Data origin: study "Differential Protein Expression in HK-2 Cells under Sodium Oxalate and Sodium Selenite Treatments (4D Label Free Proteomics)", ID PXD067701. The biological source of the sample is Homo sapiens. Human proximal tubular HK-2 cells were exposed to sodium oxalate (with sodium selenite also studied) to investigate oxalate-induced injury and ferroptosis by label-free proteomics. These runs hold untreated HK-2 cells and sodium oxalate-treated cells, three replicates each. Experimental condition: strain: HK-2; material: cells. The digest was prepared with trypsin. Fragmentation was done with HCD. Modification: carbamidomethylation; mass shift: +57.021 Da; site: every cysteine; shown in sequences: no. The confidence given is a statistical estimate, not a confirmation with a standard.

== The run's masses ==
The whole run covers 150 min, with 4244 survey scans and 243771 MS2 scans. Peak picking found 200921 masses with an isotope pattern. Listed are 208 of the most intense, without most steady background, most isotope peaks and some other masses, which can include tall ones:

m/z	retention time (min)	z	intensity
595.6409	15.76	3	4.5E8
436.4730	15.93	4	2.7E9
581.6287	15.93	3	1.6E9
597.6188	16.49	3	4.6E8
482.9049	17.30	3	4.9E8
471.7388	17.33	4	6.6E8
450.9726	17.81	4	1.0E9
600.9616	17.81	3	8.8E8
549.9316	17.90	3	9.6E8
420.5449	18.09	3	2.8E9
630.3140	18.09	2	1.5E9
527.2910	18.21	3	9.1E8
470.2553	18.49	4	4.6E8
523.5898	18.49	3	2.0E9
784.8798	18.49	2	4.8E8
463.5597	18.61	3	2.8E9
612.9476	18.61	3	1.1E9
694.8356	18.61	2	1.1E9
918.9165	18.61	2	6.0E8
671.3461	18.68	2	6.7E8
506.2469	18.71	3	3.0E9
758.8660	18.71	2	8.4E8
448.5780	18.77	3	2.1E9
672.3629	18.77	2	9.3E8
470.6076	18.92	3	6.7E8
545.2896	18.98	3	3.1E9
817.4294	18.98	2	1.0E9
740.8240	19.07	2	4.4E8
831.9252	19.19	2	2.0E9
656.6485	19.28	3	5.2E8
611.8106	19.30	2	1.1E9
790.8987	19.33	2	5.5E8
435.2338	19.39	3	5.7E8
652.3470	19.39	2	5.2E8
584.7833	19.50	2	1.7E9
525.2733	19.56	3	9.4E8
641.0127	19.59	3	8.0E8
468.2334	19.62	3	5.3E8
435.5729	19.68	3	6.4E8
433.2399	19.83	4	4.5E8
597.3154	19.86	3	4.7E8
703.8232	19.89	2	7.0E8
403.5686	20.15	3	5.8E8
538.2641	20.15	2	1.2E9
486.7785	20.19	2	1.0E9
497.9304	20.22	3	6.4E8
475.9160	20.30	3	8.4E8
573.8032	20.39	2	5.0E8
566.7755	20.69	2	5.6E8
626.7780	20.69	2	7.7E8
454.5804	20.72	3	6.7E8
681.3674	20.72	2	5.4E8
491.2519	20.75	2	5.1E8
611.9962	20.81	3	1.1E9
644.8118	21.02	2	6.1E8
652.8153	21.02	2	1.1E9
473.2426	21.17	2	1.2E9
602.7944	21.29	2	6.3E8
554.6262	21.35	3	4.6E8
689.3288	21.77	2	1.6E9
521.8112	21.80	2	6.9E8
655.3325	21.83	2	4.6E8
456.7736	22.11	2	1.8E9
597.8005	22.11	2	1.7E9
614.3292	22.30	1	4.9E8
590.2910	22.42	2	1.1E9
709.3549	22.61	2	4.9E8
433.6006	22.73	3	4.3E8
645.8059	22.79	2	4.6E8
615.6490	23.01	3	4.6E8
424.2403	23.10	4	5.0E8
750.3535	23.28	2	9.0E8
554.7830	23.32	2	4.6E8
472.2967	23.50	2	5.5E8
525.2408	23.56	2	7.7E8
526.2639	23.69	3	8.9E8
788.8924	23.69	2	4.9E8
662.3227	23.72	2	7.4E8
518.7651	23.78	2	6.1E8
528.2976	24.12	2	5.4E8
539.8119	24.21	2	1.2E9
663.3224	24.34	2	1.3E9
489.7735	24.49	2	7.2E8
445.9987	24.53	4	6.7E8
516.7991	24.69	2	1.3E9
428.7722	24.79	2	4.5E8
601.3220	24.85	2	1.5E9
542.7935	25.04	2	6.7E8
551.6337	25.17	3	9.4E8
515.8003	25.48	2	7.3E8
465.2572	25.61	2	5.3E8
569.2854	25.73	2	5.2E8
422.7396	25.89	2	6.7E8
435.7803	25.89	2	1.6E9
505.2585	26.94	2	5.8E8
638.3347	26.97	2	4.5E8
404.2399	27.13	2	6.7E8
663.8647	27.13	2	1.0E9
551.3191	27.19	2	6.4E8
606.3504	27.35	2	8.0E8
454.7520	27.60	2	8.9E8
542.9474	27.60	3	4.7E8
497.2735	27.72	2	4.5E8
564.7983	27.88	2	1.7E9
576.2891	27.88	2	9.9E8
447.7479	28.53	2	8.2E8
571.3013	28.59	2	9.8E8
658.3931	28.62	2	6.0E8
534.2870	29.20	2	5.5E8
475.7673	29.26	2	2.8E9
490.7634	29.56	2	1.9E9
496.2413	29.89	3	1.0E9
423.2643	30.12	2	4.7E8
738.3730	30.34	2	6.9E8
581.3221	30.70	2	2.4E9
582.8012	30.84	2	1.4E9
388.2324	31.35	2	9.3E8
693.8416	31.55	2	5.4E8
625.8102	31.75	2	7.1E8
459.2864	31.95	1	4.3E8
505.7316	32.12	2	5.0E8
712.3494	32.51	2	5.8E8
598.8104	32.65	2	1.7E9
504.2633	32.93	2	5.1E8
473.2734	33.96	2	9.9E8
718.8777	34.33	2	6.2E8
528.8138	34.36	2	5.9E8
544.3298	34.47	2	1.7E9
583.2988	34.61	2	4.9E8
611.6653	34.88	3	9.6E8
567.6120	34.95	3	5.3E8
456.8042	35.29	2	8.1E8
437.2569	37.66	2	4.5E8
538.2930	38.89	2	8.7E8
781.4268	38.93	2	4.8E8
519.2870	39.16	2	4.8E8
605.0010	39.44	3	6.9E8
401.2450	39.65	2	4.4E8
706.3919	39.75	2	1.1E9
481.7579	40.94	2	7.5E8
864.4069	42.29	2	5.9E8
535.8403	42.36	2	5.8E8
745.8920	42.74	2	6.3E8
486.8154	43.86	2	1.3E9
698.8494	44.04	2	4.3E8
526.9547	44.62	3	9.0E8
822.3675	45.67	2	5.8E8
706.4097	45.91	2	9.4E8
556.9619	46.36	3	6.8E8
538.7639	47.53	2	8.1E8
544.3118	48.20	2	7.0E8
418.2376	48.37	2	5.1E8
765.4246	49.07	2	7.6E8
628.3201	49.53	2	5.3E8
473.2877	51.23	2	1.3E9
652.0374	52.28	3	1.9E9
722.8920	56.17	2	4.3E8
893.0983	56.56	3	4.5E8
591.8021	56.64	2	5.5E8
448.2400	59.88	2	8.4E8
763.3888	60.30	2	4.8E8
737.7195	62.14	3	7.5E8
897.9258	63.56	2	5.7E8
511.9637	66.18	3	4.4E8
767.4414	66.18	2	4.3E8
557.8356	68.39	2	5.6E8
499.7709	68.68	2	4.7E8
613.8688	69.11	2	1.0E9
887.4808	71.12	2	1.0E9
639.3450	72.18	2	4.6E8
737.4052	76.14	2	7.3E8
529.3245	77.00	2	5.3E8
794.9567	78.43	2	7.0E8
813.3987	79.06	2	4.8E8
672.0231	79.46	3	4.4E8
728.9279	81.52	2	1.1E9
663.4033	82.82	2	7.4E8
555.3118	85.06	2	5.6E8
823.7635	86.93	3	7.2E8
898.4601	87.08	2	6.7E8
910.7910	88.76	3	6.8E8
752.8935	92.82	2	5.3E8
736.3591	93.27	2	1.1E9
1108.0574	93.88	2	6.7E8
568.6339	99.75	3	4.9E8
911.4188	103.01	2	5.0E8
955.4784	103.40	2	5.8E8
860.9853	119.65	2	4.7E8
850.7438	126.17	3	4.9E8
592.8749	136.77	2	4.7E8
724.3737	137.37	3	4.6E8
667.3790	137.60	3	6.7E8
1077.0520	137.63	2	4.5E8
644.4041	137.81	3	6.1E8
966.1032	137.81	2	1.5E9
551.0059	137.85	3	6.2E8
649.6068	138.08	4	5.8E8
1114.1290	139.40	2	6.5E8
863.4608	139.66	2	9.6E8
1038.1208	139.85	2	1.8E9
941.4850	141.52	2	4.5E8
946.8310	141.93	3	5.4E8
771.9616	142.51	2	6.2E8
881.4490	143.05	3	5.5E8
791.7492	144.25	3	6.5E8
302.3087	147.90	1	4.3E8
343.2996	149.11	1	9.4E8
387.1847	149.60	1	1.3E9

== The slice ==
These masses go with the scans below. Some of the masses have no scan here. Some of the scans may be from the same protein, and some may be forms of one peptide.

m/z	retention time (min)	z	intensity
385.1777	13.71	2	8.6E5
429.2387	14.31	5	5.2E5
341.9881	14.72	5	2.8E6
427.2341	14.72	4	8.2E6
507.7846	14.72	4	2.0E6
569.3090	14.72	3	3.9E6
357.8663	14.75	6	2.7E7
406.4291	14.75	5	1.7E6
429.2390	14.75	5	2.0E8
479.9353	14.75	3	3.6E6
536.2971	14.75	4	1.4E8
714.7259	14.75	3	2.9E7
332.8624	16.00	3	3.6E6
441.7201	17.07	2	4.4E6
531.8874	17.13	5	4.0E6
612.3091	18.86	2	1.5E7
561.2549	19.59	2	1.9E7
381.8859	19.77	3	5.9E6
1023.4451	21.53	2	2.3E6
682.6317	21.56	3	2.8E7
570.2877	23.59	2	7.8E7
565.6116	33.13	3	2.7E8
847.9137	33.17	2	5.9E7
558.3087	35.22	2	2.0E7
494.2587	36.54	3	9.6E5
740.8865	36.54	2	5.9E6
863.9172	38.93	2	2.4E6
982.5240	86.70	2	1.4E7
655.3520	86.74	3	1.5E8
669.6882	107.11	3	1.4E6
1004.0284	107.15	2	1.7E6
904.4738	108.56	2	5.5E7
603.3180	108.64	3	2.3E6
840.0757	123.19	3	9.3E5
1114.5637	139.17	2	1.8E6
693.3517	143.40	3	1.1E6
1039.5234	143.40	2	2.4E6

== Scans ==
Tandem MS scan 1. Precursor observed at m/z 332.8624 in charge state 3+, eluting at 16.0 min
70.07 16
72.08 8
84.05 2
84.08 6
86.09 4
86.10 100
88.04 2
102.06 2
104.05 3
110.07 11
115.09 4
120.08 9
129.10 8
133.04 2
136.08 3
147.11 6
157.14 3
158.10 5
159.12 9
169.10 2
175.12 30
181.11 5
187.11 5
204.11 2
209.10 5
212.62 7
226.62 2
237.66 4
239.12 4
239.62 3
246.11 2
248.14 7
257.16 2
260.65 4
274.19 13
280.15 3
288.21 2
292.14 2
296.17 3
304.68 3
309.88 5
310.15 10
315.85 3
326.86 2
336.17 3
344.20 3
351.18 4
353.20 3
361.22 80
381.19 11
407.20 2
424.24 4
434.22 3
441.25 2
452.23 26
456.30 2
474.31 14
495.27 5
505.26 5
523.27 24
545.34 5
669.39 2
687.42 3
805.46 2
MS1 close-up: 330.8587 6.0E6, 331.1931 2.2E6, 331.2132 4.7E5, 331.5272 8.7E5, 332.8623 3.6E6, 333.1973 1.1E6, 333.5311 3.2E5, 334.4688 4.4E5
Fragment assignments: 72.08 = V immonium, 86.10 = L/I immonium, 110.07 = H immonium, 158.10 = y(1)-NH3, 159.12 = int SV-CO, 169.10 = int SV-H2O, 175.12 = y(1), 181.11 = y(3)++, 187.11 = int SV, 209.10 = int HA, 226.62 = b(5)++, 237.66 = y(4)++, 239.12 = int TH, 257.16 = y(2)-NH3, 274.19 = y(2), 280.15 = int HAA, 292.14 = b(3)-H2O, 310.15 = b(3), 326.86 = precursor-H2O+++, 344.20 = y(3)-NH3, 351.18 = int HAAA, 361.22 = y(3), 381.19 = b(4), 434.22 = b(5)-H2O, 452.23 = b(5), 456.30 = y(4)-H2O, 474.31 = y(4), 495.27 = a(6), 505.26 = b(6)-H2O, 523.27 = b(6), 545.34 = y(5), 687.42 = y(7)
Possible sequences: {"ATHAAALSVR": "99%"}

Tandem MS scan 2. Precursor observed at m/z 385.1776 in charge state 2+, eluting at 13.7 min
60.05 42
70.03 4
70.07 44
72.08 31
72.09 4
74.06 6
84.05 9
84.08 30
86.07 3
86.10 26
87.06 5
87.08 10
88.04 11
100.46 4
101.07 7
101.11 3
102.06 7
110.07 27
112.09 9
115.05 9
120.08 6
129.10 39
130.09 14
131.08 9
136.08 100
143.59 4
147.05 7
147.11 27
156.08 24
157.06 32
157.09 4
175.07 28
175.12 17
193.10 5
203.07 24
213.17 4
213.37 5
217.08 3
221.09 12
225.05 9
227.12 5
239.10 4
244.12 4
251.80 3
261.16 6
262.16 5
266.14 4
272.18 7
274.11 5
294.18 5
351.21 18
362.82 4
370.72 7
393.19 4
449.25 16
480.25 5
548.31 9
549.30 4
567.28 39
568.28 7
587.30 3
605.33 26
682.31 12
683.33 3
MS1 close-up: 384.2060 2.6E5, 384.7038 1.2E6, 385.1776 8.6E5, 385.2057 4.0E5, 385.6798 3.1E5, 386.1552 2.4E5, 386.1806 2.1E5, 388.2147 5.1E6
Fragment assignments: 60.05 = a(1), 84.05 = E-H2O immonium, 84.08 = K-NH3 immonium, 88.04 = D immonium, 101.11 = K immonium, 102.06 = E immonium, 120.08 = F immonium, 129.10 = y(1)-H2O, 130.09 = y(1)-NH3, 147.11 = y(1), 175.07 = a(2), 203.07 = b(2), 294.18 = y(2), 351.21 = y(3), 480.25 = y(4), 567.28 = y(5), 682.31 = y(6)
Possible sequences: {"SDSEGFK": "99%"}

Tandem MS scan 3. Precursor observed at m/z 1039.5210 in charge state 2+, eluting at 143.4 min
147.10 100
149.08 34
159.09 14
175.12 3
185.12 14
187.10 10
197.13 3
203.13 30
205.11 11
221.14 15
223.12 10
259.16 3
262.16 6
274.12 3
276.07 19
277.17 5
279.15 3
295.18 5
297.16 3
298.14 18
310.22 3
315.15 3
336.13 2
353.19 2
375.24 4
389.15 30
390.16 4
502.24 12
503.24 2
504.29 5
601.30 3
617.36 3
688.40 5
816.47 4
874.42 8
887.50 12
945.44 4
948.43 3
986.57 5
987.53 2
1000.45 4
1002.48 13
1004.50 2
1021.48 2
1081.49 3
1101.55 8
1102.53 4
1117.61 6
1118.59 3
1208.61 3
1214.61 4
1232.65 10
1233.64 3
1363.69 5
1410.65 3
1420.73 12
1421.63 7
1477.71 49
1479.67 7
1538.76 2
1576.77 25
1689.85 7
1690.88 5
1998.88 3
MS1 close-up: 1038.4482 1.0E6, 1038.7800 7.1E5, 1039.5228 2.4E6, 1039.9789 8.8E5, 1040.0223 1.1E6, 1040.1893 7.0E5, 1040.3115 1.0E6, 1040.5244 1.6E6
Fragment assignments: 175.12 = y(1), 262.16 = y(2), 276.07 = b(2), 375.24 = y(3), 389.15 = b(3), 502.24 = b(4), 601.30 = b(5), 617.36 = y(5), 688.40 = y(6), 816.47 = y(7), 887.50 = y(8), 986.57 = y(9), 1117.61 = y(10), 1214.61 = y(11)-H2O, 1232.65 = y(11), 1363.69 = y(12), 1420.73 = y(13), 1477.71 = y(14), 1576.77 = y(15), 1689.85 = y(16)
Possible sequences: {"DCIIVGGMDMVAQALELSR": "99%"}

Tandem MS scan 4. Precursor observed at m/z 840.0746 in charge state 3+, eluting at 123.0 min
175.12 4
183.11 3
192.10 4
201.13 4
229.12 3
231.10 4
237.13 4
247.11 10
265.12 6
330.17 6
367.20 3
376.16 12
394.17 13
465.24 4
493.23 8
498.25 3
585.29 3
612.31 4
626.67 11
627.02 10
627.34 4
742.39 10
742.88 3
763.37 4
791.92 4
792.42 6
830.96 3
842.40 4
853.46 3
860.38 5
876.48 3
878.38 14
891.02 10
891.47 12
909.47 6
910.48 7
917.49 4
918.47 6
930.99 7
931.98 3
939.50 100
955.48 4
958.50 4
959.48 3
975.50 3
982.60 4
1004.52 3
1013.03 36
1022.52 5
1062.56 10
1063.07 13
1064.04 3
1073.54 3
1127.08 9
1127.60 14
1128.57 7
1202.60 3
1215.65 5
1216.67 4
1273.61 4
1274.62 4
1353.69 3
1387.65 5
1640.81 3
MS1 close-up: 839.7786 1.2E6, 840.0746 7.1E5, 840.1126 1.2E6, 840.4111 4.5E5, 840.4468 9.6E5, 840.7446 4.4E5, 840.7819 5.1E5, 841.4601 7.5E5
Fragment assignments: 853.46 = b(10), 878.38 = y(9), 910.48 = b(11), 1073.54 = b(12), 1202.60 = b(13), 1273.61 = b(14), 1274.62 = b(14) isotope, 1387.65 = b(15), 1640.81 = b(18)
Possible sequences: {"FPPLGGGGGIGYEANPGVPPATMSGSM": "90%"}

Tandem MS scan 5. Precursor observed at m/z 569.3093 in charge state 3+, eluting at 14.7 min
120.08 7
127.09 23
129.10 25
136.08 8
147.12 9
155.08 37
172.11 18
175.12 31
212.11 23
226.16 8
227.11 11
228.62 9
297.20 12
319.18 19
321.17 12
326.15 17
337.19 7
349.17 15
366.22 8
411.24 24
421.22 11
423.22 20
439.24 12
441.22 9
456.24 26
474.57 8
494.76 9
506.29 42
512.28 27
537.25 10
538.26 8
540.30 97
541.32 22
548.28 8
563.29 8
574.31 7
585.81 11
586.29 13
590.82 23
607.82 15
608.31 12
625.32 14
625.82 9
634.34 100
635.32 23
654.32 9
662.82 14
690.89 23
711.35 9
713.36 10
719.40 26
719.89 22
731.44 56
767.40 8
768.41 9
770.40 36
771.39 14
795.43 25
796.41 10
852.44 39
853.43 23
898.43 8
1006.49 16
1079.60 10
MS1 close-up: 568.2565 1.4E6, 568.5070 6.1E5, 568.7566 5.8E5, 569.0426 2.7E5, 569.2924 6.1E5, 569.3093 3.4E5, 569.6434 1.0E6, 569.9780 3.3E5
Fragment assignments: 175.12 = y(1), 212.11 = int GGP, 326.15 = b(5), 349.17 = int PGGH, 366.22 = y(6)++, 421.22 = b(6)-H2O, 439.24 = b(6), 506.29 = y(4), 512.28 = y(15)+++, 540.30 = y(10)++, 563.29 = precursor-H2O+++, 590.82 = y(11)++, 625.32 = y(12)-H2O++, 625.82 = y(12)-NH3++, 634.34 = y(12)++, 690.89 = y(13)++, 719.40 = y(14)++, 731.44 = y(6), 796.41 = y(16)++, 1079.60 = y(10)
Possible sequences: {"GGGPGLSTPGGHPKPPHR": "90%"}

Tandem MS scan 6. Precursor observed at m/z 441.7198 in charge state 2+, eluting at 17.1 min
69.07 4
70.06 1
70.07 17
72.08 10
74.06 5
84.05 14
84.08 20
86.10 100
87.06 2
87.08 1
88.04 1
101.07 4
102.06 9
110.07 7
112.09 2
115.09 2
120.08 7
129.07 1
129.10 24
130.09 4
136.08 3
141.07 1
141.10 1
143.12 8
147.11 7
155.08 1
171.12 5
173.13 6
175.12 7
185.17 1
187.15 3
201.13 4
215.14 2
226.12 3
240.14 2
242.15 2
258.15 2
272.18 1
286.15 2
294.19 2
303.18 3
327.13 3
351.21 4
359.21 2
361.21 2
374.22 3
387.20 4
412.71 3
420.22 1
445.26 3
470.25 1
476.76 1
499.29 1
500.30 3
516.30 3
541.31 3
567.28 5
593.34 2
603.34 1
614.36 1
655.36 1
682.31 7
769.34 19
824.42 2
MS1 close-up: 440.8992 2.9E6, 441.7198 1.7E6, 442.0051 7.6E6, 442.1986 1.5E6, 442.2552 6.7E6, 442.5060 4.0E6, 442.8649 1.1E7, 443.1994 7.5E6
Relative to scan 2, the neutral mass is about 113.08 Da heavier. The peaks in common include scan 2's y(1), y(2), y(3), y(5) and y(6).
Fragment assignments: 84.05 = E-H2O immonium, 84.08 = K-NH3 immonium, 86.10 = L/I immonium, 88.04 = D immonium, 102.06 = E immonium, 120.08 = F immonium, 129.10 = y(1)-H2O, 130.09 = y(1)-NH3, 147.11 = y(1), 173.13 = a(2), 201.13 = b(2), 294.19 = y(2), 351.21 = y(3), 567.28 = y(5), 682.31 = y(6), 769.34 = y(7)
Possible sequences: {"ISDSEGFK": "98%"}

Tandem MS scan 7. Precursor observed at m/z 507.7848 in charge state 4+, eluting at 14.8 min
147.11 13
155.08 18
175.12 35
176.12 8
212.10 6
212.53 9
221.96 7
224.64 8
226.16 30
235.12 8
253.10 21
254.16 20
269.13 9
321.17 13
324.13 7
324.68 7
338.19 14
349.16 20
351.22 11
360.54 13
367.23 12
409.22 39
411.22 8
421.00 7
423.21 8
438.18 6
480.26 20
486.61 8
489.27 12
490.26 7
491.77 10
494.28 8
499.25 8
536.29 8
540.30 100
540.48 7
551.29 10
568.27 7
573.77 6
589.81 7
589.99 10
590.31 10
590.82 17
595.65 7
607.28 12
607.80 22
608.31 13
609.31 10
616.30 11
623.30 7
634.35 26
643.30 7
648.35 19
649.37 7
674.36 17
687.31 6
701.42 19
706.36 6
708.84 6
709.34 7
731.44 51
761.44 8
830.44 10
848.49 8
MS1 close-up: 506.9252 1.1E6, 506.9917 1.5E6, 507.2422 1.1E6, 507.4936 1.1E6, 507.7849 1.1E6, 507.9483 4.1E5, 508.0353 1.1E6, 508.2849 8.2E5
Relative to scan 5, the neutral mass is about 322.20 Da heavier. The two peak together, so the shorter may have broken off the longer in the ion source. Shared peaks include scan 5's y(1), y(6), y(10)++, y(11)++ and y(12)++. Moved by the same mass: scan 5's b(5) to 648.35 (b(8) here), b(6) to 761.44 (b(9) here).
Fragment assignments: 175.12 = y(1), 226.16 = b(2), 269.13 = int PGGG, 324.68 = b(8)++, 349.16 = int PGGH, 360.54 = y(10)+++, 409.22 = y(3), 423.21 = int PGGGPG, 491.77 = y(9)++, 494.28 = b(6), 540.30 = y(10)++, 590.82 = y(11)++, 634.35 = y(12)++, 648.35 = b(8), 731.44 = y(6), 761.44 = b(9), 830.44 = b(10)-H2O, 848.49 = b(10)
Possible sequences: {"PKPGGGPGLSTPGGHPKPPHR": "90%"}

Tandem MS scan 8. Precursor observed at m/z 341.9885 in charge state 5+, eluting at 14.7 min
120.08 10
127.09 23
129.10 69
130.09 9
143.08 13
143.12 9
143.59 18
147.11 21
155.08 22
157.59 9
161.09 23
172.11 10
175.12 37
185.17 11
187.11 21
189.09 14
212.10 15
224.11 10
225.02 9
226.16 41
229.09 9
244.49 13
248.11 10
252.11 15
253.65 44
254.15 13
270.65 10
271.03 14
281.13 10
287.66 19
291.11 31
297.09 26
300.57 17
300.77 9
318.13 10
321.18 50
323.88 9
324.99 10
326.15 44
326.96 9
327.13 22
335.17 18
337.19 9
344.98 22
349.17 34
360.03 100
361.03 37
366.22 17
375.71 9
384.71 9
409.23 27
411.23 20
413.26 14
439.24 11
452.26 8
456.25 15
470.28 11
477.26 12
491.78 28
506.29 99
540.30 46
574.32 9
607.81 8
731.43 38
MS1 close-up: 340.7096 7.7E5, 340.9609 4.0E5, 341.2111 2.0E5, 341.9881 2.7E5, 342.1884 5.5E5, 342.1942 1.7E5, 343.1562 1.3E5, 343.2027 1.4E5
Same neutral mass as scan 5, in a different charge state and at about the same time. Recurring here: that scan's b(5), b(6), y(1), y(4), y(6), y(6)++ and y(10)++.
Fragment assignments: 175.12 = y(1), 212.10 = int GGP, 244.49 = y(6)+++, 252.11 = int GGH, 253.65 = y(4)++, 326.15 = b(5), 349.17 = int PGGH, 366.22 = y(6)++, 409.23 = y(3), 439.24 = b(6), 456.25 = int PGLST, 491.78 = y(9)++, 506.29 = y(4), 540.30 = y(10)++, 574.32 = int PGGHPK, 731.43 = y(6)
Possible sequences: {"GGGPGLSTPGGHPKPPHR": "90%"}

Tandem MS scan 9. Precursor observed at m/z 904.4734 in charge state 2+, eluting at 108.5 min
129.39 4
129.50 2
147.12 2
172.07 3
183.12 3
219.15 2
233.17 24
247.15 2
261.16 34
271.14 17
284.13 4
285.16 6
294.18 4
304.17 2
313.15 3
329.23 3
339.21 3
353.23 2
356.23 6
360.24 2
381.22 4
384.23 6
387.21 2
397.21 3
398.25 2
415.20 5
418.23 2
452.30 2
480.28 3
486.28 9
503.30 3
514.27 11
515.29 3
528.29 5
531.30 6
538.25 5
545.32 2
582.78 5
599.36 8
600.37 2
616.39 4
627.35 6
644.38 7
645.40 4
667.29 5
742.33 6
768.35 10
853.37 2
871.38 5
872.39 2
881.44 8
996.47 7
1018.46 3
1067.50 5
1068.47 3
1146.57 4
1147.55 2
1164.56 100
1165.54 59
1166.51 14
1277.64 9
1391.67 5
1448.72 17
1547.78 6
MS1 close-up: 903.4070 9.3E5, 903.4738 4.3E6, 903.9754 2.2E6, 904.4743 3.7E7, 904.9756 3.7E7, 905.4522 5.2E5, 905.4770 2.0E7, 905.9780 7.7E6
Fragment assignments: 147.12 = y(1), 172.07 = int GN, 233.17 = a(2), 261.16 = b(2), 271.14 = int VGN, 284.13 = int PAD, 285.16 = int GNL, 294.18 = y(2), 304.17 = int FVG, 360.24 = b(3), 384.23 = int VGNL, 397.21 = int LPAD, 503.30 = a(5), 514.27 = b(5)-NH3, 531.30 = b(5), 538.25 = y(4), 582.78 = y(10)++, 616.39 = a(6), 627.35 = b(6)-NH3, 644.38 = b(6), 667.29 = y(5), 768.35 = y(6), 881.44 = y(7), 996.47 = y(8), 1067.50 = y(9), 1164.56 = y(10), 1277.64 = y(11), 1391.67 = y(12), 1448.72 = y(13), 1547.78 = y(14)
Possible sequences: {"LFVGNLPADITEDEFK": "99%"}

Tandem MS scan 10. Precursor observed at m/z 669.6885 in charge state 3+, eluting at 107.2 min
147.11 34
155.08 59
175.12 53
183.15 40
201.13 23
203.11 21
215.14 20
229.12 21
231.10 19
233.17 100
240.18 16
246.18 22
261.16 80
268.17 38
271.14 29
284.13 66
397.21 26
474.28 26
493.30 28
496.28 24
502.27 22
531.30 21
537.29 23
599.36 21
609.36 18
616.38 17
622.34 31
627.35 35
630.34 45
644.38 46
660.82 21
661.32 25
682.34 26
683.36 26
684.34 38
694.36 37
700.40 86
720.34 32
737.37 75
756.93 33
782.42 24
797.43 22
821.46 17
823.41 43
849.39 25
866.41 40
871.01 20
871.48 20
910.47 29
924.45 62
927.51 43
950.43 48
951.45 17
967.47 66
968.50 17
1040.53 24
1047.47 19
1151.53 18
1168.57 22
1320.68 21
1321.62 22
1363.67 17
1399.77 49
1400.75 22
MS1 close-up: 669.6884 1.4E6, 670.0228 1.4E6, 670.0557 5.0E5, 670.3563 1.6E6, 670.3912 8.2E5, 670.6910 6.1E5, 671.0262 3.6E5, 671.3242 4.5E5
Compared with scan 9, the neutral mass is about 199.11 Da heavier. Shared peaks include that scan's b(2), b(5) and b(6). Shifted by that mass: scan 9's y(2) to 493.30 (y(3) here), y(4) to 737.37 (y(5) here), y(5) to 866.41 (y(6) here), y(6) to 967.47 (y(7) here), y(10) to 1363.67 (y(11) here).
Fragment assignments: 175.12 = y(1), 233.17 = a(2), 261.16 = b(2), 271.14 = int VGN, 284.13 = int PAD, 397.21 = int LPAD, 493.30 = y(3), 531.30 = b(5), 622.34 = y(4), 627.35 = b(6)-NH3, 644.38 = b(6), 682.34 = y(11)++, 720.34 = y(5)-NH3, 737.37 = y(5), 849.39 = y(6)-NH3, 866.41 = y(6), 910.47 = b(9)-NH3, 927.51 = b(9), 950.43 = y(7)-NH3, 967.47 = y(7), 1363.67 = y(11)
Possible sequences: {"LFVGNLPADITEDEFK(+43.01)R": "90%"}

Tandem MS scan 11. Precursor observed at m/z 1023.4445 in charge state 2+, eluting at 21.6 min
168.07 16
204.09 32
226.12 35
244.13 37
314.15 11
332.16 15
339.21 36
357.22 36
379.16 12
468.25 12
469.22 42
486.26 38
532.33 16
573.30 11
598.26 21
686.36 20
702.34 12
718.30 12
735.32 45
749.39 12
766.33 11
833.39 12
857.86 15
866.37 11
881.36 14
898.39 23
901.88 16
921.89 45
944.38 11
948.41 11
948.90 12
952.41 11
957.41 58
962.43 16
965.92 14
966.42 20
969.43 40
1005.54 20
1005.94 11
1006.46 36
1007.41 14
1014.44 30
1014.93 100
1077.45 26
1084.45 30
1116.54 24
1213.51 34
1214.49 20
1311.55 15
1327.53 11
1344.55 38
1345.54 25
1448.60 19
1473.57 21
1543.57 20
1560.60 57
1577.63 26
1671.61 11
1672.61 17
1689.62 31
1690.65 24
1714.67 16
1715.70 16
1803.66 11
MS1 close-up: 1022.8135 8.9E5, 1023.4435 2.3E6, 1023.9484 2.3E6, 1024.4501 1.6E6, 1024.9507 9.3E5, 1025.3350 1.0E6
Fragment assignments: 226.12 = b(2)-H2O, 244.13 = b(2), 314.15 = y(3)-H2O, 332.16 = y(3), 339.21 = b(3)-H2O, 357.22 = b(3), 468.25 = b(4)-H2O, 469.22 = y(4), 486.26 = b(4), 573.30 = b(5), 598.26 = y(5), 702.34 = b(6), 718.30 = y(6)-NH3, 735.32 = y(6), 833.39 = b(7), 857.86 = b(14)++, 881.36 = y(7)-NH3, 898.39 = y(7), 901.88 = y(15)++, 921.89 = b(15)++, 948.41 = b(16)-H2O++, 948.90 = b(16)-NH3++, 952.41 = y(8)-NH3, 957.41 = b(16)++, 962.43 = b(8), 965.92 = y(16)++, 966.42 = y(16)++ isotope, 969.43 = y(8), 1014.44 = precursor-H2O++, 1014.93 = precursor-NH3++, 1077.45 = b(9), 1084.45 = y(9), 1213.51 = y(10), 1311.55 = b(11), 1327.53 = y(11)-NH3, 1344.55 = y(11), 1448.60 = b(12), 1473.57 = y(12), 1543.57 = y(13)-NH3, 1560.60 = y(13), 1577.63 = b(13), 1672.61 = y(14)-NH3
Possible sequences: {"DKLESEMEDAYHEHQAN": "99%"}

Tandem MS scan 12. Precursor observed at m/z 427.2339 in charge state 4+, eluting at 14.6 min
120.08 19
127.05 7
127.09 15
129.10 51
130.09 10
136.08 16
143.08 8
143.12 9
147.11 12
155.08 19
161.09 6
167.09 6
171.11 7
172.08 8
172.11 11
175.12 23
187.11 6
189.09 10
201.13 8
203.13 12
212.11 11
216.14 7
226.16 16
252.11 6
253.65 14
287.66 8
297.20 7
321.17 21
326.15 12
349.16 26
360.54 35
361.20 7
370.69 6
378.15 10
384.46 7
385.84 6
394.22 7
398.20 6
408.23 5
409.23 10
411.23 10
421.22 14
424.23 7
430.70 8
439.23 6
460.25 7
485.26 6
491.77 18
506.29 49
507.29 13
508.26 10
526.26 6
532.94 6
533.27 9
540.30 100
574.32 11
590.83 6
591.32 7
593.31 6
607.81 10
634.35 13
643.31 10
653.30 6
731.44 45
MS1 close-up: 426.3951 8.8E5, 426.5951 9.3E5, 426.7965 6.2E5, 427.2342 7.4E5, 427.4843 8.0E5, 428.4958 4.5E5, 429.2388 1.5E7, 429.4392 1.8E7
The same neutral mass as scan 8, in a different charge state and at about the same time. The peaks in common include scan 8's b(6), y(1), y(3), y(4), y(4)++, y(6), y(9)++ and y(10)++.
Fragment assignments: 127.09 = int GP-CO, 155.08 = int GP, 161.09 = int ST-CO, 171.11 = int GL, 172.08 = b(3), 175.12 = y(1), 189.09 = int ST, 201.13 = int LS, 212.11 = int GGP, 226.16 = int PK, 252.11 = int GGH, 253.65 = y(4)++, 326.15 = b(5), 349.16 = int PGGH, 360.54 = y(10)+++, 394.22 = y(11)+++, 409.23 = y(3), 421.22 = b(6)-H2O, 439.23 = b(6), 491.77 = y(9)++, 506.29 = y(4), 508.26 = b(7)-H2O, 526.26 = b(7), 540.30 = y(10)++, 574.32 = int PGGHPK, 590.83 = y(11)++, 591.32 = y(11)++ isotope, 634.35 = y(12)++, 731.44 = y(6)
Possible sequences: {"GGGPGLSTPGGHPKPPHR": "99%"}

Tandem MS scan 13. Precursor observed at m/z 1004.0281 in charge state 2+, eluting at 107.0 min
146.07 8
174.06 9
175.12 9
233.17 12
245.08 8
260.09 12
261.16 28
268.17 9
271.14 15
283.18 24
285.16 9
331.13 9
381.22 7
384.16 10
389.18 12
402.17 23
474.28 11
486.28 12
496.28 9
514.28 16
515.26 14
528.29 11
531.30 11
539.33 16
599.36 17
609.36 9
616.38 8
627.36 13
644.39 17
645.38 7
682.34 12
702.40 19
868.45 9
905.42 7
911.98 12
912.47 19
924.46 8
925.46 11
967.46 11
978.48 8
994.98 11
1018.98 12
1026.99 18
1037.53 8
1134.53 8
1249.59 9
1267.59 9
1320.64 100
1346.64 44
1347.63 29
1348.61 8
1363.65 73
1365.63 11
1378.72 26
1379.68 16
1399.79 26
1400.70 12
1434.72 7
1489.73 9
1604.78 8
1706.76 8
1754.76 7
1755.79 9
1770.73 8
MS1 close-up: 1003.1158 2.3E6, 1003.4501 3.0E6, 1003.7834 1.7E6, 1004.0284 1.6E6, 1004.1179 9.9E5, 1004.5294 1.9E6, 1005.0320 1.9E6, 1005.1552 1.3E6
Fragment assignments: 175.12 = y(1), 233.17 = a(2), 261.16 = b(2), 271.14 = int VGN, 285.16 = int GNL, 514.28 = b(5)-NH3, 531.30 = b(5), 627.36 = b(6)-NH3, 644.39 = b(6), 682.34 = y(11)++, 967.46 = y(7), 1249.59 = y(10)-NH3, 1346.64 = y(11)-NH3, 1363.65 = y(11)
Possible sequences: {"LFVGNLPADITEDEFK(+43.01)R": "30%", "another sequence or form": "70%"}

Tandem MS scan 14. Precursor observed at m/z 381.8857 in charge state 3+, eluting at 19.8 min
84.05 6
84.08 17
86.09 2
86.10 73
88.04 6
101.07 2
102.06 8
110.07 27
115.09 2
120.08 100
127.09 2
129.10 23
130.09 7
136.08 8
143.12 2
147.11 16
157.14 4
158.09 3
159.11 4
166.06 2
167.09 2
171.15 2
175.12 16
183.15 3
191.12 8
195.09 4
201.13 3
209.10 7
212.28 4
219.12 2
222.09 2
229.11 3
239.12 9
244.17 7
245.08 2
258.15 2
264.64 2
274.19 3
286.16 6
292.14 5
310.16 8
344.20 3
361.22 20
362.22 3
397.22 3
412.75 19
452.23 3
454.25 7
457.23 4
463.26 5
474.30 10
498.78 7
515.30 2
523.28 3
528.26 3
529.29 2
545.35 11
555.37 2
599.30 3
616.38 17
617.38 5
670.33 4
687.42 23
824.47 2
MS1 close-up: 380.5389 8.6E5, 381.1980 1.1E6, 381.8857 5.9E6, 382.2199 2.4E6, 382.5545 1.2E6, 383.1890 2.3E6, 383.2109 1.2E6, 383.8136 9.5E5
Relative to scan 1, this peptide measures about 147.07 Da heavier. The peaks in common include scan 1's y(1), y(2), y(3), y(4), y(5) and y(7). Shifted by that mass: that scan's b(3) to 457.23 (b(4) here), b(4) to 528.26 (b(5) here), b(5) to 599.30 (b(6) here), b(6) to 670.33 (b(7) here).
Fragment assignments: 86.10 = L/I immonium, 110.07 = H immonium, 120.08 = F immonium, 158.09 = y(1)-NH3, 175.12 = y(1), 191.12 = a(2), 201.13 = int LS, 209.10 = int HA, 219.12 = b(2), 229.11 = b(4)++, 239.12 = int TH, 264.64 = b(5)++, 274.19 = y(2), 344.20 = y(3)-NH3, 361.22 = y(3), 412.75 = y(8)++, 454.25 = y(9)-H2O++, 457.23 = b(4), 463.26 = y(9)++, 474.30 = y(4), 498.78 = y(10)++, 528.26 = b(5), 545.35 = y(5), 599.30 = b(6), 616.38 = y(6), 670.33 = b(7), 687.42 = y(7), 824.47 = y(8)
Possible sequences: {"FATHAAALSVR": "99%"}

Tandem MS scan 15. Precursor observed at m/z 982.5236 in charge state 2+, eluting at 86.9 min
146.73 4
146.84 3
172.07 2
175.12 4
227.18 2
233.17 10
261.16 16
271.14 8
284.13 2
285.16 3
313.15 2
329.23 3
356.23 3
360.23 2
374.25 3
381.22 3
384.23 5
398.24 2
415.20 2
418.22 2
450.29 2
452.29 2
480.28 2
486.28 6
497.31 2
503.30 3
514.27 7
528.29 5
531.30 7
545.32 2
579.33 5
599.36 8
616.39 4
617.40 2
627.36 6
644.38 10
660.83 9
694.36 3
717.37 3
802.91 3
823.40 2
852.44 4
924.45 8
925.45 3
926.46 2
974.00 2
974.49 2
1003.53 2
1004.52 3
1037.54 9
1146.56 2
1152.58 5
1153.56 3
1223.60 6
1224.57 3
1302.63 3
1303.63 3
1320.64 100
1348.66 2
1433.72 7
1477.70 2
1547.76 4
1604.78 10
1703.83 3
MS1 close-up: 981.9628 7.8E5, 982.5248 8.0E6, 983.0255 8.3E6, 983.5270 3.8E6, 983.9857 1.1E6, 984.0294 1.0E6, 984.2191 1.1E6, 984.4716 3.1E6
Relative to scan 10, this peptide measures about 43.01 Da lighter. The peaks in common include scan 10's b(2), b(5), b(6) and y(1). Moved by the same mass: that scan's y(3) to 450.29, y(4) to 579.33, y(5) to 694.36, y(6) to 823.40, y(7) to 924.45.
Fragment assignments: 172.07 = int GN, 175.12 = y(1), 233.17 = a(2), 261.16 = b(2), 271.14 = int VGN, 284.13 = int PAD, 285.16 = int GNL, 360.23 = b(3), 384.23 = int VGNL, 418.22 = int FVGN, 450.29 = y(3), 503.30 = a(5), 514.27 = b(5)-NH3, 531.30 = b(5), 579.33 = y(4), 616.39 = a(6), 627.36 = b(6)-NH3, 644.38 = b(6), 660.83 = y(11)++, 694.36 = y(5), 717.37 = y(12)++, 802.91 = y(14)++, 823.40 = y(6), 852.44 = y(15)++, 924.45 = y(7), 974.00 = precursor-NH3++, 1037.54 = y(8), 1152.58 = y(9), 1223.60 = y(10), 1302.63 = y(11)-H2O, 1303.63 = y(11)-NH3, 1320.64 = y(11), 1433.72 = y(12), 1547.76 = y(13), 1604.78 = y(14)
Possible sequences: {"LFVGNLPADITEDEFKR": "99%"}

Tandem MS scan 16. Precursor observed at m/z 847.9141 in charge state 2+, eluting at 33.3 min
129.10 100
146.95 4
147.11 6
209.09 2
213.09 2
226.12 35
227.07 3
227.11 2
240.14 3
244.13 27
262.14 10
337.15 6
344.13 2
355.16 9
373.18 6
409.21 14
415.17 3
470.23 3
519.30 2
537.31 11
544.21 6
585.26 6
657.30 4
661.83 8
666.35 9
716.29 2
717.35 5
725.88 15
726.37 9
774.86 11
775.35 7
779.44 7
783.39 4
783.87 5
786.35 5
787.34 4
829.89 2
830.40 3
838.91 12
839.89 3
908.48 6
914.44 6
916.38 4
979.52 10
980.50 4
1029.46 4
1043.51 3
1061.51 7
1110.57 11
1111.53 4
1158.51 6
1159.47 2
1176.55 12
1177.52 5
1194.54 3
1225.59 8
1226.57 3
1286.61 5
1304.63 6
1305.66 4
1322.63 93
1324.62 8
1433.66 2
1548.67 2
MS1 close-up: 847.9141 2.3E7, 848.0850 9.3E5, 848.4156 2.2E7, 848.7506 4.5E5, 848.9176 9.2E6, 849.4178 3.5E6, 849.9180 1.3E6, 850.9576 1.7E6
Fragment assignments: 129.10 = y(1)-H2O, 147.11 = y(1), 213.09 = int PD, 227.07 = b(2)-H2O, 244.13 = y(2)-H2O, 262.14 = y(2), 355.16 = b(3)-H2O, 373.18 = b(3), 409.21 = y(3), 415.17 = int PDMA, 470.23 = b(4), 519.30 = y(4)-H2O, 537.31 = y(4), 544.21 = int PDMAE, 585.26 = b(5), 657.30 = int PDMAEI, 661.83 = y(11)++, 666.35 = y(5), 716.29 = b(6), 717.35 = y(12)-NH3++, 725.88 = y(12)++, 774.86 = b(13)++, 779.44 = y(6), 783.39 = y(13)++, 787.34 = b(7), 838.91 = precursor-H2O++, 908.48 = y(7), 916.38 = b(8), 979.52 = y(8), 1029.46 = b(9), 1110.57 = y(9), 1158.51 = b(10), 1225.59 = y(10), 1286.61 = b(11), 1304.63 = y(11)-H2O, 1322.63 = y(11), 1433.66 = b(12)
Possible sequences: {"(+42.01)-SDKPDMAEIEKFDK": "99%"}

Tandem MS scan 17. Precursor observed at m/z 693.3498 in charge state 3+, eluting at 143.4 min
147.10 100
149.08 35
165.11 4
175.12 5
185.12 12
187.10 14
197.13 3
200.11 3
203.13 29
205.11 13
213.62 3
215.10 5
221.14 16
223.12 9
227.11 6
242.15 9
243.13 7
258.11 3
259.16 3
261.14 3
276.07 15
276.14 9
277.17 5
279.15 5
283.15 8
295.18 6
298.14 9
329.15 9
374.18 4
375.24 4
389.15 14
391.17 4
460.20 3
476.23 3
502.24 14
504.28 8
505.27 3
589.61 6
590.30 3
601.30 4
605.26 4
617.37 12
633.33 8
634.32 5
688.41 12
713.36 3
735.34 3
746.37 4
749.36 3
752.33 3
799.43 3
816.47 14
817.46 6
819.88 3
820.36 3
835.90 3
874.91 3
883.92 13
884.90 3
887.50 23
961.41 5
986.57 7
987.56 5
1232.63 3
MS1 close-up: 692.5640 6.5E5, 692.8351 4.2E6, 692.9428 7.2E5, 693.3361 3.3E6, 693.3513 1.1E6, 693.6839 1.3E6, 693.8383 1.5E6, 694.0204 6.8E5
The same neutral mass as scan 3, at another charge and at about the same time. The peaks in common include that scan's b(5), y(1), y(3), y(5), y(6), y(7), y(8) and y(9).
Fragment assignments: 175.12 = y(1), 276.07 = b(2), 375.24 = y(3), 389.15 = b(3), 502.24 = b(4), 504.28 = y(4), 601.30 = b(5), 617.37 = y(5), 688.41 = y(6), 799.43 = y(7)-NH3, 816.47 = y(7), 887.50 = y(8), 961.41 = b(9), 986.57 = y(9), 1232.63 = y(11)
Possible sequences: {"DCIIVGGMDMVAQALELSR": "99%"}
Another precursor seems to contribute: DVNFEFPEFQL/2 at m/z 692.84, with 215.10 = b(2), 329.15 = b(3), 605.26 = b(5), 633.33 = y(5), 752.33 = b(6)

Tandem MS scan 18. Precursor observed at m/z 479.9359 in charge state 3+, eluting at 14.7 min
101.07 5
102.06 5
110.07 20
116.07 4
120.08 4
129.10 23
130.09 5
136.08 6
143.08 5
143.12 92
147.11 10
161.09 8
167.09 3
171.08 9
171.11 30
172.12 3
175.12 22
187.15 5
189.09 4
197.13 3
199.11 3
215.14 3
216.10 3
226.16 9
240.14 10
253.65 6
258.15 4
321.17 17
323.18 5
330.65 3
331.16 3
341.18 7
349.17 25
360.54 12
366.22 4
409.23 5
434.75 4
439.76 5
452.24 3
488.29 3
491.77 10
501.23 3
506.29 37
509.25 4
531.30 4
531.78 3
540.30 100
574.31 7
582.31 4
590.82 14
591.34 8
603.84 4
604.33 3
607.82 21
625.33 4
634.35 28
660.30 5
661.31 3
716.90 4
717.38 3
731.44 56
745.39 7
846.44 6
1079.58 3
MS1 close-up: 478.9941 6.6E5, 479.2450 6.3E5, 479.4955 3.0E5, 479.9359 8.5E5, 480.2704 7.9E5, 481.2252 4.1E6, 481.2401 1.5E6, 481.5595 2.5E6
Relative to scan 5, this peptide measures about 268.12 Da lighter. The peaks in common include scan 5's y(1), y(4), y(6), y(6)++, y(10), y(10)++, y(11)++ and y(12)++. Shifted by that mass: that scan's b(6) to 171.11 (b(2) here).
Fragment assignments: 110.07 = H immonium, 143.12 = a(2), 161.09 = int ST-CO, 171.08 = int ST-H2O, 171.11 = b(2), 172.12 = b(2) isotope, 175.12 = y(1), 189.09 = int ST, 199.11 = int TP, 240.14 = b(3)-H2O, 253.65 = y(4)++, 258.15 = b(3), 341.18 = b(4)-H2O, 349.17 = int PGGH, 366.22 = y(6)++, 409.23 = y(3), 434.75 = y(7)++, 491.77 = y(9)++, 506.29 = y(4), 531.78 = y(10)-NH3++, 540.30 = y(10)++, 574.31 = int PGGHPK, 582.31 = y(11)-NH3++, 590.82 = y(11)++, 625.33 = y(12)-H2O++, 634.35 = y(12)++, 731.44 = y(6), 1079.58 = y(10)
Possible sequences: {"GLSTPGGHPKPPHR": "99%"}

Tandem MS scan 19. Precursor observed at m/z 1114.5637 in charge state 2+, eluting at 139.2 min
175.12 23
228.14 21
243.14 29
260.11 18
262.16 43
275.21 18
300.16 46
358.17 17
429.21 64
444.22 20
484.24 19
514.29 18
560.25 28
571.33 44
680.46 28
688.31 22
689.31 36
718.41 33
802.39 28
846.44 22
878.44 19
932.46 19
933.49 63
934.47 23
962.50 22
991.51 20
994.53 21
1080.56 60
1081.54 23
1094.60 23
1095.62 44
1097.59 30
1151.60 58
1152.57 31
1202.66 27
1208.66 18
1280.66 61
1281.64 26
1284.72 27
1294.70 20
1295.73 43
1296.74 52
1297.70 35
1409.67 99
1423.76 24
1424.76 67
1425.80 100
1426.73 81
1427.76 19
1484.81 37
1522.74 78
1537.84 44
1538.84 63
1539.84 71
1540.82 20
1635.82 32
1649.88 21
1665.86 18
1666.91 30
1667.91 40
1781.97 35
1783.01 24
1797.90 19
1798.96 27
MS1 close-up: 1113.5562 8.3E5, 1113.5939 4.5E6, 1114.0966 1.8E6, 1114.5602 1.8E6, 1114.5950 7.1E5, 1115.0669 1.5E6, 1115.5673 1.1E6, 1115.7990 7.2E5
Fragment assignments: 175.12 = y(1), 514.29 = y(4), 571.33 = y(5), 689.31 = b(6)-NH3, 802.39 = b(7)-NH3, 846.44 = y(7), 933.49 = y(8), 1080.56 = y(9), 1151.60 = y(10), 1409.67 = y(12), 1522.74 = y(13), 1635.82 = y(14)
Possible sequences: {"YVSNELLEEAFSQFGPIER": "99%"}

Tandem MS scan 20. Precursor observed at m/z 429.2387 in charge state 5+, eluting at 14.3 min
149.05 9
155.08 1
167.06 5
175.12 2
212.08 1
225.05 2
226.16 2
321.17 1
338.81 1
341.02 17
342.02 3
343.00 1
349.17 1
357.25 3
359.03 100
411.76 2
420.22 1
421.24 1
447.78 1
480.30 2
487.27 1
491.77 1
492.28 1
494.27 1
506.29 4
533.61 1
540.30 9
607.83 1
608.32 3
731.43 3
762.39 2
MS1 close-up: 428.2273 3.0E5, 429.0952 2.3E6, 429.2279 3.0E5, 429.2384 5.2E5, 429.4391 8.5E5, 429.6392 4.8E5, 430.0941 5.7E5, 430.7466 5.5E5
Relative to scan 7, this peptide measures about 114.05 Da heavier. The peaks in common include that scan's y(1), y(6), y(9)++ and y(10)++. Shifted by that mass: scan 7's b(6) to 608.32 (b(8) here), b(8) to 762.39 (b(10) here).
Fragment assignments: 175.12 = y(1), 491.77 = y(9)++, 492.28 = y(9)++ isotope, 494.27 = b(6), 506.29 = y(4), 540.30 = y(10)++, 608.32 = b(8), 731.43 = y(6), 762.39 = b(10)
Possible sequences: {"GGPKPGGGPGLSTPGGHPKPPHR": "90%"}

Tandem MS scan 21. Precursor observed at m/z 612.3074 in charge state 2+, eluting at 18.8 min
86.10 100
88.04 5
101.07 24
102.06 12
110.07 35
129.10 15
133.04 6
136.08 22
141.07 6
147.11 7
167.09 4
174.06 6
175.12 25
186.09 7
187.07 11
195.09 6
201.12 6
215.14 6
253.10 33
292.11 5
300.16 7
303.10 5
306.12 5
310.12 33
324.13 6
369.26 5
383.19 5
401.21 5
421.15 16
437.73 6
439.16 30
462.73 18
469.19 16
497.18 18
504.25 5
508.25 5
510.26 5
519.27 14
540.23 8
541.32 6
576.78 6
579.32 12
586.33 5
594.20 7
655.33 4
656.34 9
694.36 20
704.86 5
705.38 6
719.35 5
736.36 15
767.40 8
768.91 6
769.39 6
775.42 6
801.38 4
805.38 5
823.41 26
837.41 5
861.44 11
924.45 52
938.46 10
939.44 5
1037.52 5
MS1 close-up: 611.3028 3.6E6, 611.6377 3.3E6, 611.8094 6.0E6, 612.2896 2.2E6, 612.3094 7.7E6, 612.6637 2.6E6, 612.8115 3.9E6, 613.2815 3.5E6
Compared with scan 15, the neutral mass is about 740.43 Da lighter. Shared peaks include scan 15's y(1), y(4), y(5), y(6), y(7) and y(8).
Fragment assignments: 86.10 = L/I immonium, 88.04 = D immonium, 102.06 = E immonium, 175.12 = y(1), 187.07 = b(2), 300.16 = b(3), 383.19 = b(4)-H2O, 401.21 = b(4), 462.73 = y(7)++, 510.26 = y(8)-H2O++, 519.27 = y(8)++, 576.78 = y(9)++, 579.32 = y(4), 694.36 = y(5), 805.38 = y(6)-H2O, 823.41 = y(6), 924.45 = y(7), 1037.52 = y(8)
Possible sequences: {"ADITEDEFKR": "99%"}

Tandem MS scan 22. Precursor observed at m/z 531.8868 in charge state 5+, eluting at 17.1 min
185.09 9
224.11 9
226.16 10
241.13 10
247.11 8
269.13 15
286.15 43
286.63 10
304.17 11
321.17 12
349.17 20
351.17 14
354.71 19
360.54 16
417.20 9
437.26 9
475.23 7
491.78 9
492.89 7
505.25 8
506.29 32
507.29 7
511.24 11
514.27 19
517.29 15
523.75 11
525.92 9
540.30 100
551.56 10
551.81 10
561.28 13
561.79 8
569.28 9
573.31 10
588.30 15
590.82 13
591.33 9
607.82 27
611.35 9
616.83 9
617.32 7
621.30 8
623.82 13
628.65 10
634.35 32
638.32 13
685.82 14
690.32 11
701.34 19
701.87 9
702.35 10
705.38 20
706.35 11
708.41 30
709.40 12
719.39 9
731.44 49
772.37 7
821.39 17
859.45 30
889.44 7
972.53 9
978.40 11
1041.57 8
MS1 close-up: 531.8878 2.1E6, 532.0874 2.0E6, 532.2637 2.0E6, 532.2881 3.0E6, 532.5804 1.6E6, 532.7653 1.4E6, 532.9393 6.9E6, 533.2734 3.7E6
Fragment assignments: 269.13 = b(3)-NH3, 286.15 = b(3), 349.17 = int PGGH, 360.54 = y(10)+++, 417.20 = b(4), 437.26 = int PGGPK, 491.78 = y(9)++, 506.29 = y(4), 540.30 = y(10)++, 561.28 = b(13)++, 590.82 = y(11)++, 634.35 = y(12)++, 638.32 = b(15)++, 719.39 = y(14)++, 731.44 = y(6)
Possible sequences: {"(+43.01)-GGKMPGGPKPGGGPGLSTPGGHPKPPHR": "20%", "GGK(+43.01)MPGGPKPGGGPGLSTPGGHPKPPHR": "15%", "another sequence or form": "65%"}
These differ only in where the modification sits.

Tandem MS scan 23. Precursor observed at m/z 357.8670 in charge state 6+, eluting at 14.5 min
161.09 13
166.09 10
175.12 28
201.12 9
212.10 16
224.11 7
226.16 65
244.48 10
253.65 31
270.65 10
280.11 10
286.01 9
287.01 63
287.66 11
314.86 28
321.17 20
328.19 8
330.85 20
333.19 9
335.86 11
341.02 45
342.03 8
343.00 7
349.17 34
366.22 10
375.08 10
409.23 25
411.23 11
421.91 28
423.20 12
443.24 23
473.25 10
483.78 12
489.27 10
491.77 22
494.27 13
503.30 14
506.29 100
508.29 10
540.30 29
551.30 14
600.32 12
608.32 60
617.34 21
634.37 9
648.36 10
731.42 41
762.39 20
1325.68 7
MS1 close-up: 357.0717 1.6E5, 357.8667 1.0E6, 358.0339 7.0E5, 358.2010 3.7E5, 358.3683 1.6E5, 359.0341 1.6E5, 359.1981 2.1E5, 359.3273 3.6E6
The same neutral mass as scan 20, in a different charge state and at about the same time. Shared peaks include that scan's b(6), b(8), b(10), y(1), y(4), y(6), y(9)++ and y(10)++.
Fragment assignments: 175.12 = y(1), 201.12 = int LS, 212.10 = b(3), 226.16 = int PK, 244.48 = y(6)+++, 253.65 = y(4)++, 328.19 = y(9)+++, 366.22 = y(6)++, 409.23 = y(3), 423.20 = int PGGGPG, 473.25 = b(12)-NH3++, 489.27 = y(4)-NH3, 491.77 = y(9)++, 494.27 = b(6), 506.29 = y(4), 540.30 = y(10)++, 551.30 = b(7), 600.32 = b(15)-H2O++, 608.32 = b(8), 634.37 = y(5), 731.42 = y(6), 762.39 = b(10)
Possible sequences: {"GGPKPGGGPGLSTPGGHPKPPHR": "99%"}

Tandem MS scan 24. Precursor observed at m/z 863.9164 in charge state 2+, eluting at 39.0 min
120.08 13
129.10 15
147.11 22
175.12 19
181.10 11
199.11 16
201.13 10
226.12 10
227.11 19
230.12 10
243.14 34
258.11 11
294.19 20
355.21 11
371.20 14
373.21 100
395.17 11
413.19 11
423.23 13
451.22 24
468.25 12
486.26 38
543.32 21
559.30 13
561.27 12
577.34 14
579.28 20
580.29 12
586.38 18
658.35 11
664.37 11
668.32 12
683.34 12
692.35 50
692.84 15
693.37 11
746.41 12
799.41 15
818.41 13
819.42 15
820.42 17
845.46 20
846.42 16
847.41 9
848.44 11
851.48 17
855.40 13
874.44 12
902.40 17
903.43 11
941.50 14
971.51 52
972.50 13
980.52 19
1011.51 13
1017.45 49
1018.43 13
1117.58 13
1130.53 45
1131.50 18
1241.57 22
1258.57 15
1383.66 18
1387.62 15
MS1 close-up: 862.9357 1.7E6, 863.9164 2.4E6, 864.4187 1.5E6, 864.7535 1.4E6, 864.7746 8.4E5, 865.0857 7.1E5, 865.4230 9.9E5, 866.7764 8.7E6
Fragment assignments: 129.10 = y(1)-H2O, 147.11 = y(1), 199.11 = a(2), 227.11 = b(2), 355.21 = y(3)-H2O, 371.20 = int LEQ, 373.21 = y(3), 451.22 = b(4)-H2O, 468.25 = int PLEQ, 543.32 = y(5), 579.28 = b(5)-H2O, 658.35 = y(6), 692.35 = b(6)-H2O, 799.41 = y(14)++, 855.40 = precursor-NH3++, 902.40 = y(8), 1017.45 = y(9), 1130.53 = y(10), 1241.57 = y(11)-NH3, 1258.57 = y(11), 1387.62 = y(12)
Possible sequences: {"EPLEQLDDEDGLPEK": "99%"}

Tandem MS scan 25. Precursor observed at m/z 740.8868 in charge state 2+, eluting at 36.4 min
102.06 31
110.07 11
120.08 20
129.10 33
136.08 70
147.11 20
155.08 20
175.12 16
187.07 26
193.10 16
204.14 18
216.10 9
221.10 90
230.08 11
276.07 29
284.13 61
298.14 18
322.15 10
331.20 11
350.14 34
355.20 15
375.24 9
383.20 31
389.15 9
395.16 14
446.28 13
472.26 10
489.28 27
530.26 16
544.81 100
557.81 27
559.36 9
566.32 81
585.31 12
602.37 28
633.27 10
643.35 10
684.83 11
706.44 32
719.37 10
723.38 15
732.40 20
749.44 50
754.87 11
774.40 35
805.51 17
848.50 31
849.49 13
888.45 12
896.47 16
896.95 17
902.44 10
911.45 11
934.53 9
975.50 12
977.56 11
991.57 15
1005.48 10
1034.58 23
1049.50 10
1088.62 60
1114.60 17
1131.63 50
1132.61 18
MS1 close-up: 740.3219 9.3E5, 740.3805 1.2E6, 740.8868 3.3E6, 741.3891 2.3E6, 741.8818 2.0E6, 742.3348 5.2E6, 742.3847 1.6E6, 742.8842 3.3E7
Fragment assignments: 102.06 = E immonium, 120.08 = F immonium, 129.10 = y(1)-H2O, 136.08 = Y immonium, 147.11 = y(1), 155.08 = int PG, 187.07 = int GE, 193.10 = a(2), 204.14 = y(2), 221.10 = b(2), 284.13 = int GEP, 322.15 = a(3), 350.14 = b(3), 375.24 = y(3), 383.20 = int PGEV, 472.26 = y(4)-NH3, 489.28 = y(4), 530.26 = int PGEVF, 557.81 = y(10)-NH3++, 566.32 = y(10)++, 602.37 = y(5), 633.27 = b(6), 643.35 = int PGEVFI, 749.44 = y(6), 848.50 = y(7), 977.56 = y(8), 1034.58 = y(9), 1114.60 = y(10)-NH3, 1131.63 = y(10)
Possible sequences: {"YGEPGEVFINK(+43.01)GK": "90%"}

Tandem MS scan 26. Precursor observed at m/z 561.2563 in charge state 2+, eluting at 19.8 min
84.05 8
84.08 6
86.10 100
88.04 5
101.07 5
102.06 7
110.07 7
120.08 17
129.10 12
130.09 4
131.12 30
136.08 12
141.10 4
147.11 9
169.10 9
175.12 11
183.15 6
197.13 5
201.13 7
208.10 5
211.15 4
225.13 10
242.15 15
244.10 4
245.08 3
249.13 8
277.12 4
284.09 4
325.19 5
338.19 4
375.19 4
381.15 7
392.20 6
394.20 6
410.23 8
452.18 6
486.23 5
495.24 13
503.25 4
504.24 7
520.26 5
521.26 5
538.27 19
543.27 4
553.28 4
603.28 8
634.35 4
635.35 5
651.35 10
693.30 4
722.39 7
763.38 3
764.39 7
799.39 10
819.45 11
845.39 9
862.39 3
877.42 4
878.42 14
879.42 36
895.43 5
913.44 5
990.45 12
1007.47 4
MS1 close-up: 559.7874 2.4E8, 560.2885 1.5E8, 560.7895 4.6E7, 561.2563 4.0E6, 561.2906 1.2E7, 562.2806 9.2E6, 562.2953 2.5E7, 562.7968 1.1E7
Fragment assignments: -
Possible sequences: not identified

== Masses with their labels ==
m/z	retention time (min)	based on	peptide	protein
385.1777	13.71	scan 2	SDSEGFK	SFPQ
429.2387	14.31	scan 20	GGPKPGGGPGLSTPGGHPKPPHR	SFPQ
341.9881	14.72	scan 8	GGGPGLSTPGGHPKPPHR	SFPQ
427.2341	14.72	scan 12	GGGPGLSTPGGHPKPPHR	SFPQ
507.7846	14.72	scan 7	PKPGGGPGLSTPGGHPKPPHR	SFPQ
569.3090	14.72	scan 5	GGGPGLSTPGGHPKPPHR	SFPQ
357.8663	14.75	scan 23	GGPKPGGGPGLSTPGGHPKPPHR	SFPQ
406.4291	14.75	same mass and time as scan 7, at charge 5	PKPGGGPGLSTPGGHPKPPHR	SFPQ
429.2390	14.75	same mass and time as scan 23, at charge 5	GGPKPGGGPGLSTPGGHPKPPHR	SFPQ
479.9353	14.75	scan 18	GLSTPGGHPKPPHR	SFPQ
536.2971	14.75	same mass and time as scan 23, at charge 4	GGPKPGGGPGLSTPGGHPKPPHR	SFPQ
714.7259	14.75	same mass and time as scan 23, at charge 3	GGPKPGGGPGLSTPGGHPKPPHR	SFPQ
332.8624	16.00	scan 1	ATHAAALSVR	SFPQ
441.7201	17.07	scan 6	ISDSEGFK	SFPQ
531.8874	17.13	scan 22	(+43.01)-GGKMPGGPKPGGGPGLSTPGGHPKPPHR (only a guess)	SFPQ, if the peptide is right
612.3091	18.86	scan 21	ADITEDEFKR	SFPQ
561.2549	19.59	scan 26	unassigned	-
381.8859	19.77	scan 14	FATHAAALSVR	SFPQ
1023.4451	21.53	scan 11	DKLESEMEDAYHEHQAN	SFPQ
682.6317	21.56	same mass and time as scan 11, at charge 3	DKLESEMEDAYHEHQAN	SFPQ
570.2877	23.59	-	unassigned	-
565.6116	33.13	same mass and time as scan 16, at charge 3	(+42.01)-SDKPDMAEIEKFDK	TMSB4X
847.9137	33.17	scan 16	(+42.01)-SDKPDMAEIEKFDK	TMSB4X
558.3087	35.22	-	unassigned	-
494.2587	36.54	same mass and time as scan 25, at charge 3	YGEPGEVFINK(+43.01)GK	SFPQ
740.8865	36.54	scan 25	YGEPGEVFINK(+43.01)GK	SFPQ
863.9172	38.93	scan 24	EPLEQLDDEDGLPEK	SFPQ
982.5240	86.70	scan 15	LFVGNLPADITEDEFKR	SFPQ
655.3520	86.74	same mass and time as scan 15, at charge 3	LFVGNLPADITEDEFKR	SFPQ
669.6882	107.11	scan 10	LFVGNLPADITEDEFK(+43.01)R	SFPQ
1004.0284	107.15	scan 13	LFVGNLPADITEDEFK(+43.01)R (only a guess)	SFPQ, if the peptide is right
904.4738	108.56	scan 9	LFVGNLPADITEDEFK	SFPQ
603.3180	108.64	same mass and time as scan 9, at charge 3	LFVGNLPADITEDEFK	SFPQ
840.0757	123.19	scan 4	FPPLGGGGGIGYEANPGVPPATMSGSM	SFPQ
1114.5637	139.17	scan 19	YVSNELLEEAFSQFGPIER	SFPQ
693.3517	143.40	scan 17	DCIIVGGMDMVAQALELSR	DDX49
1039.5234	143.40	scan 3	DCIIVGGMDMVAQALELSR	DDX49

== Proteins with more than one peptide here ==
- Scans 1, 2, 4, 5, 6, 7, 8, 9, 10, 11, 12, 14, 15, 18, 19, 20, 21, 23, 24 and 25: 16 peptides of Splicing factor, proline- and glutamine-rich (SFPQ, P23246). These scans cover residues 214-236, 272-279, 299-315, 320-332, 366-376, 381-399, 448-462, 517-533 and 631-657 of its 707 residues. Scans 13 and 22 may belong here too.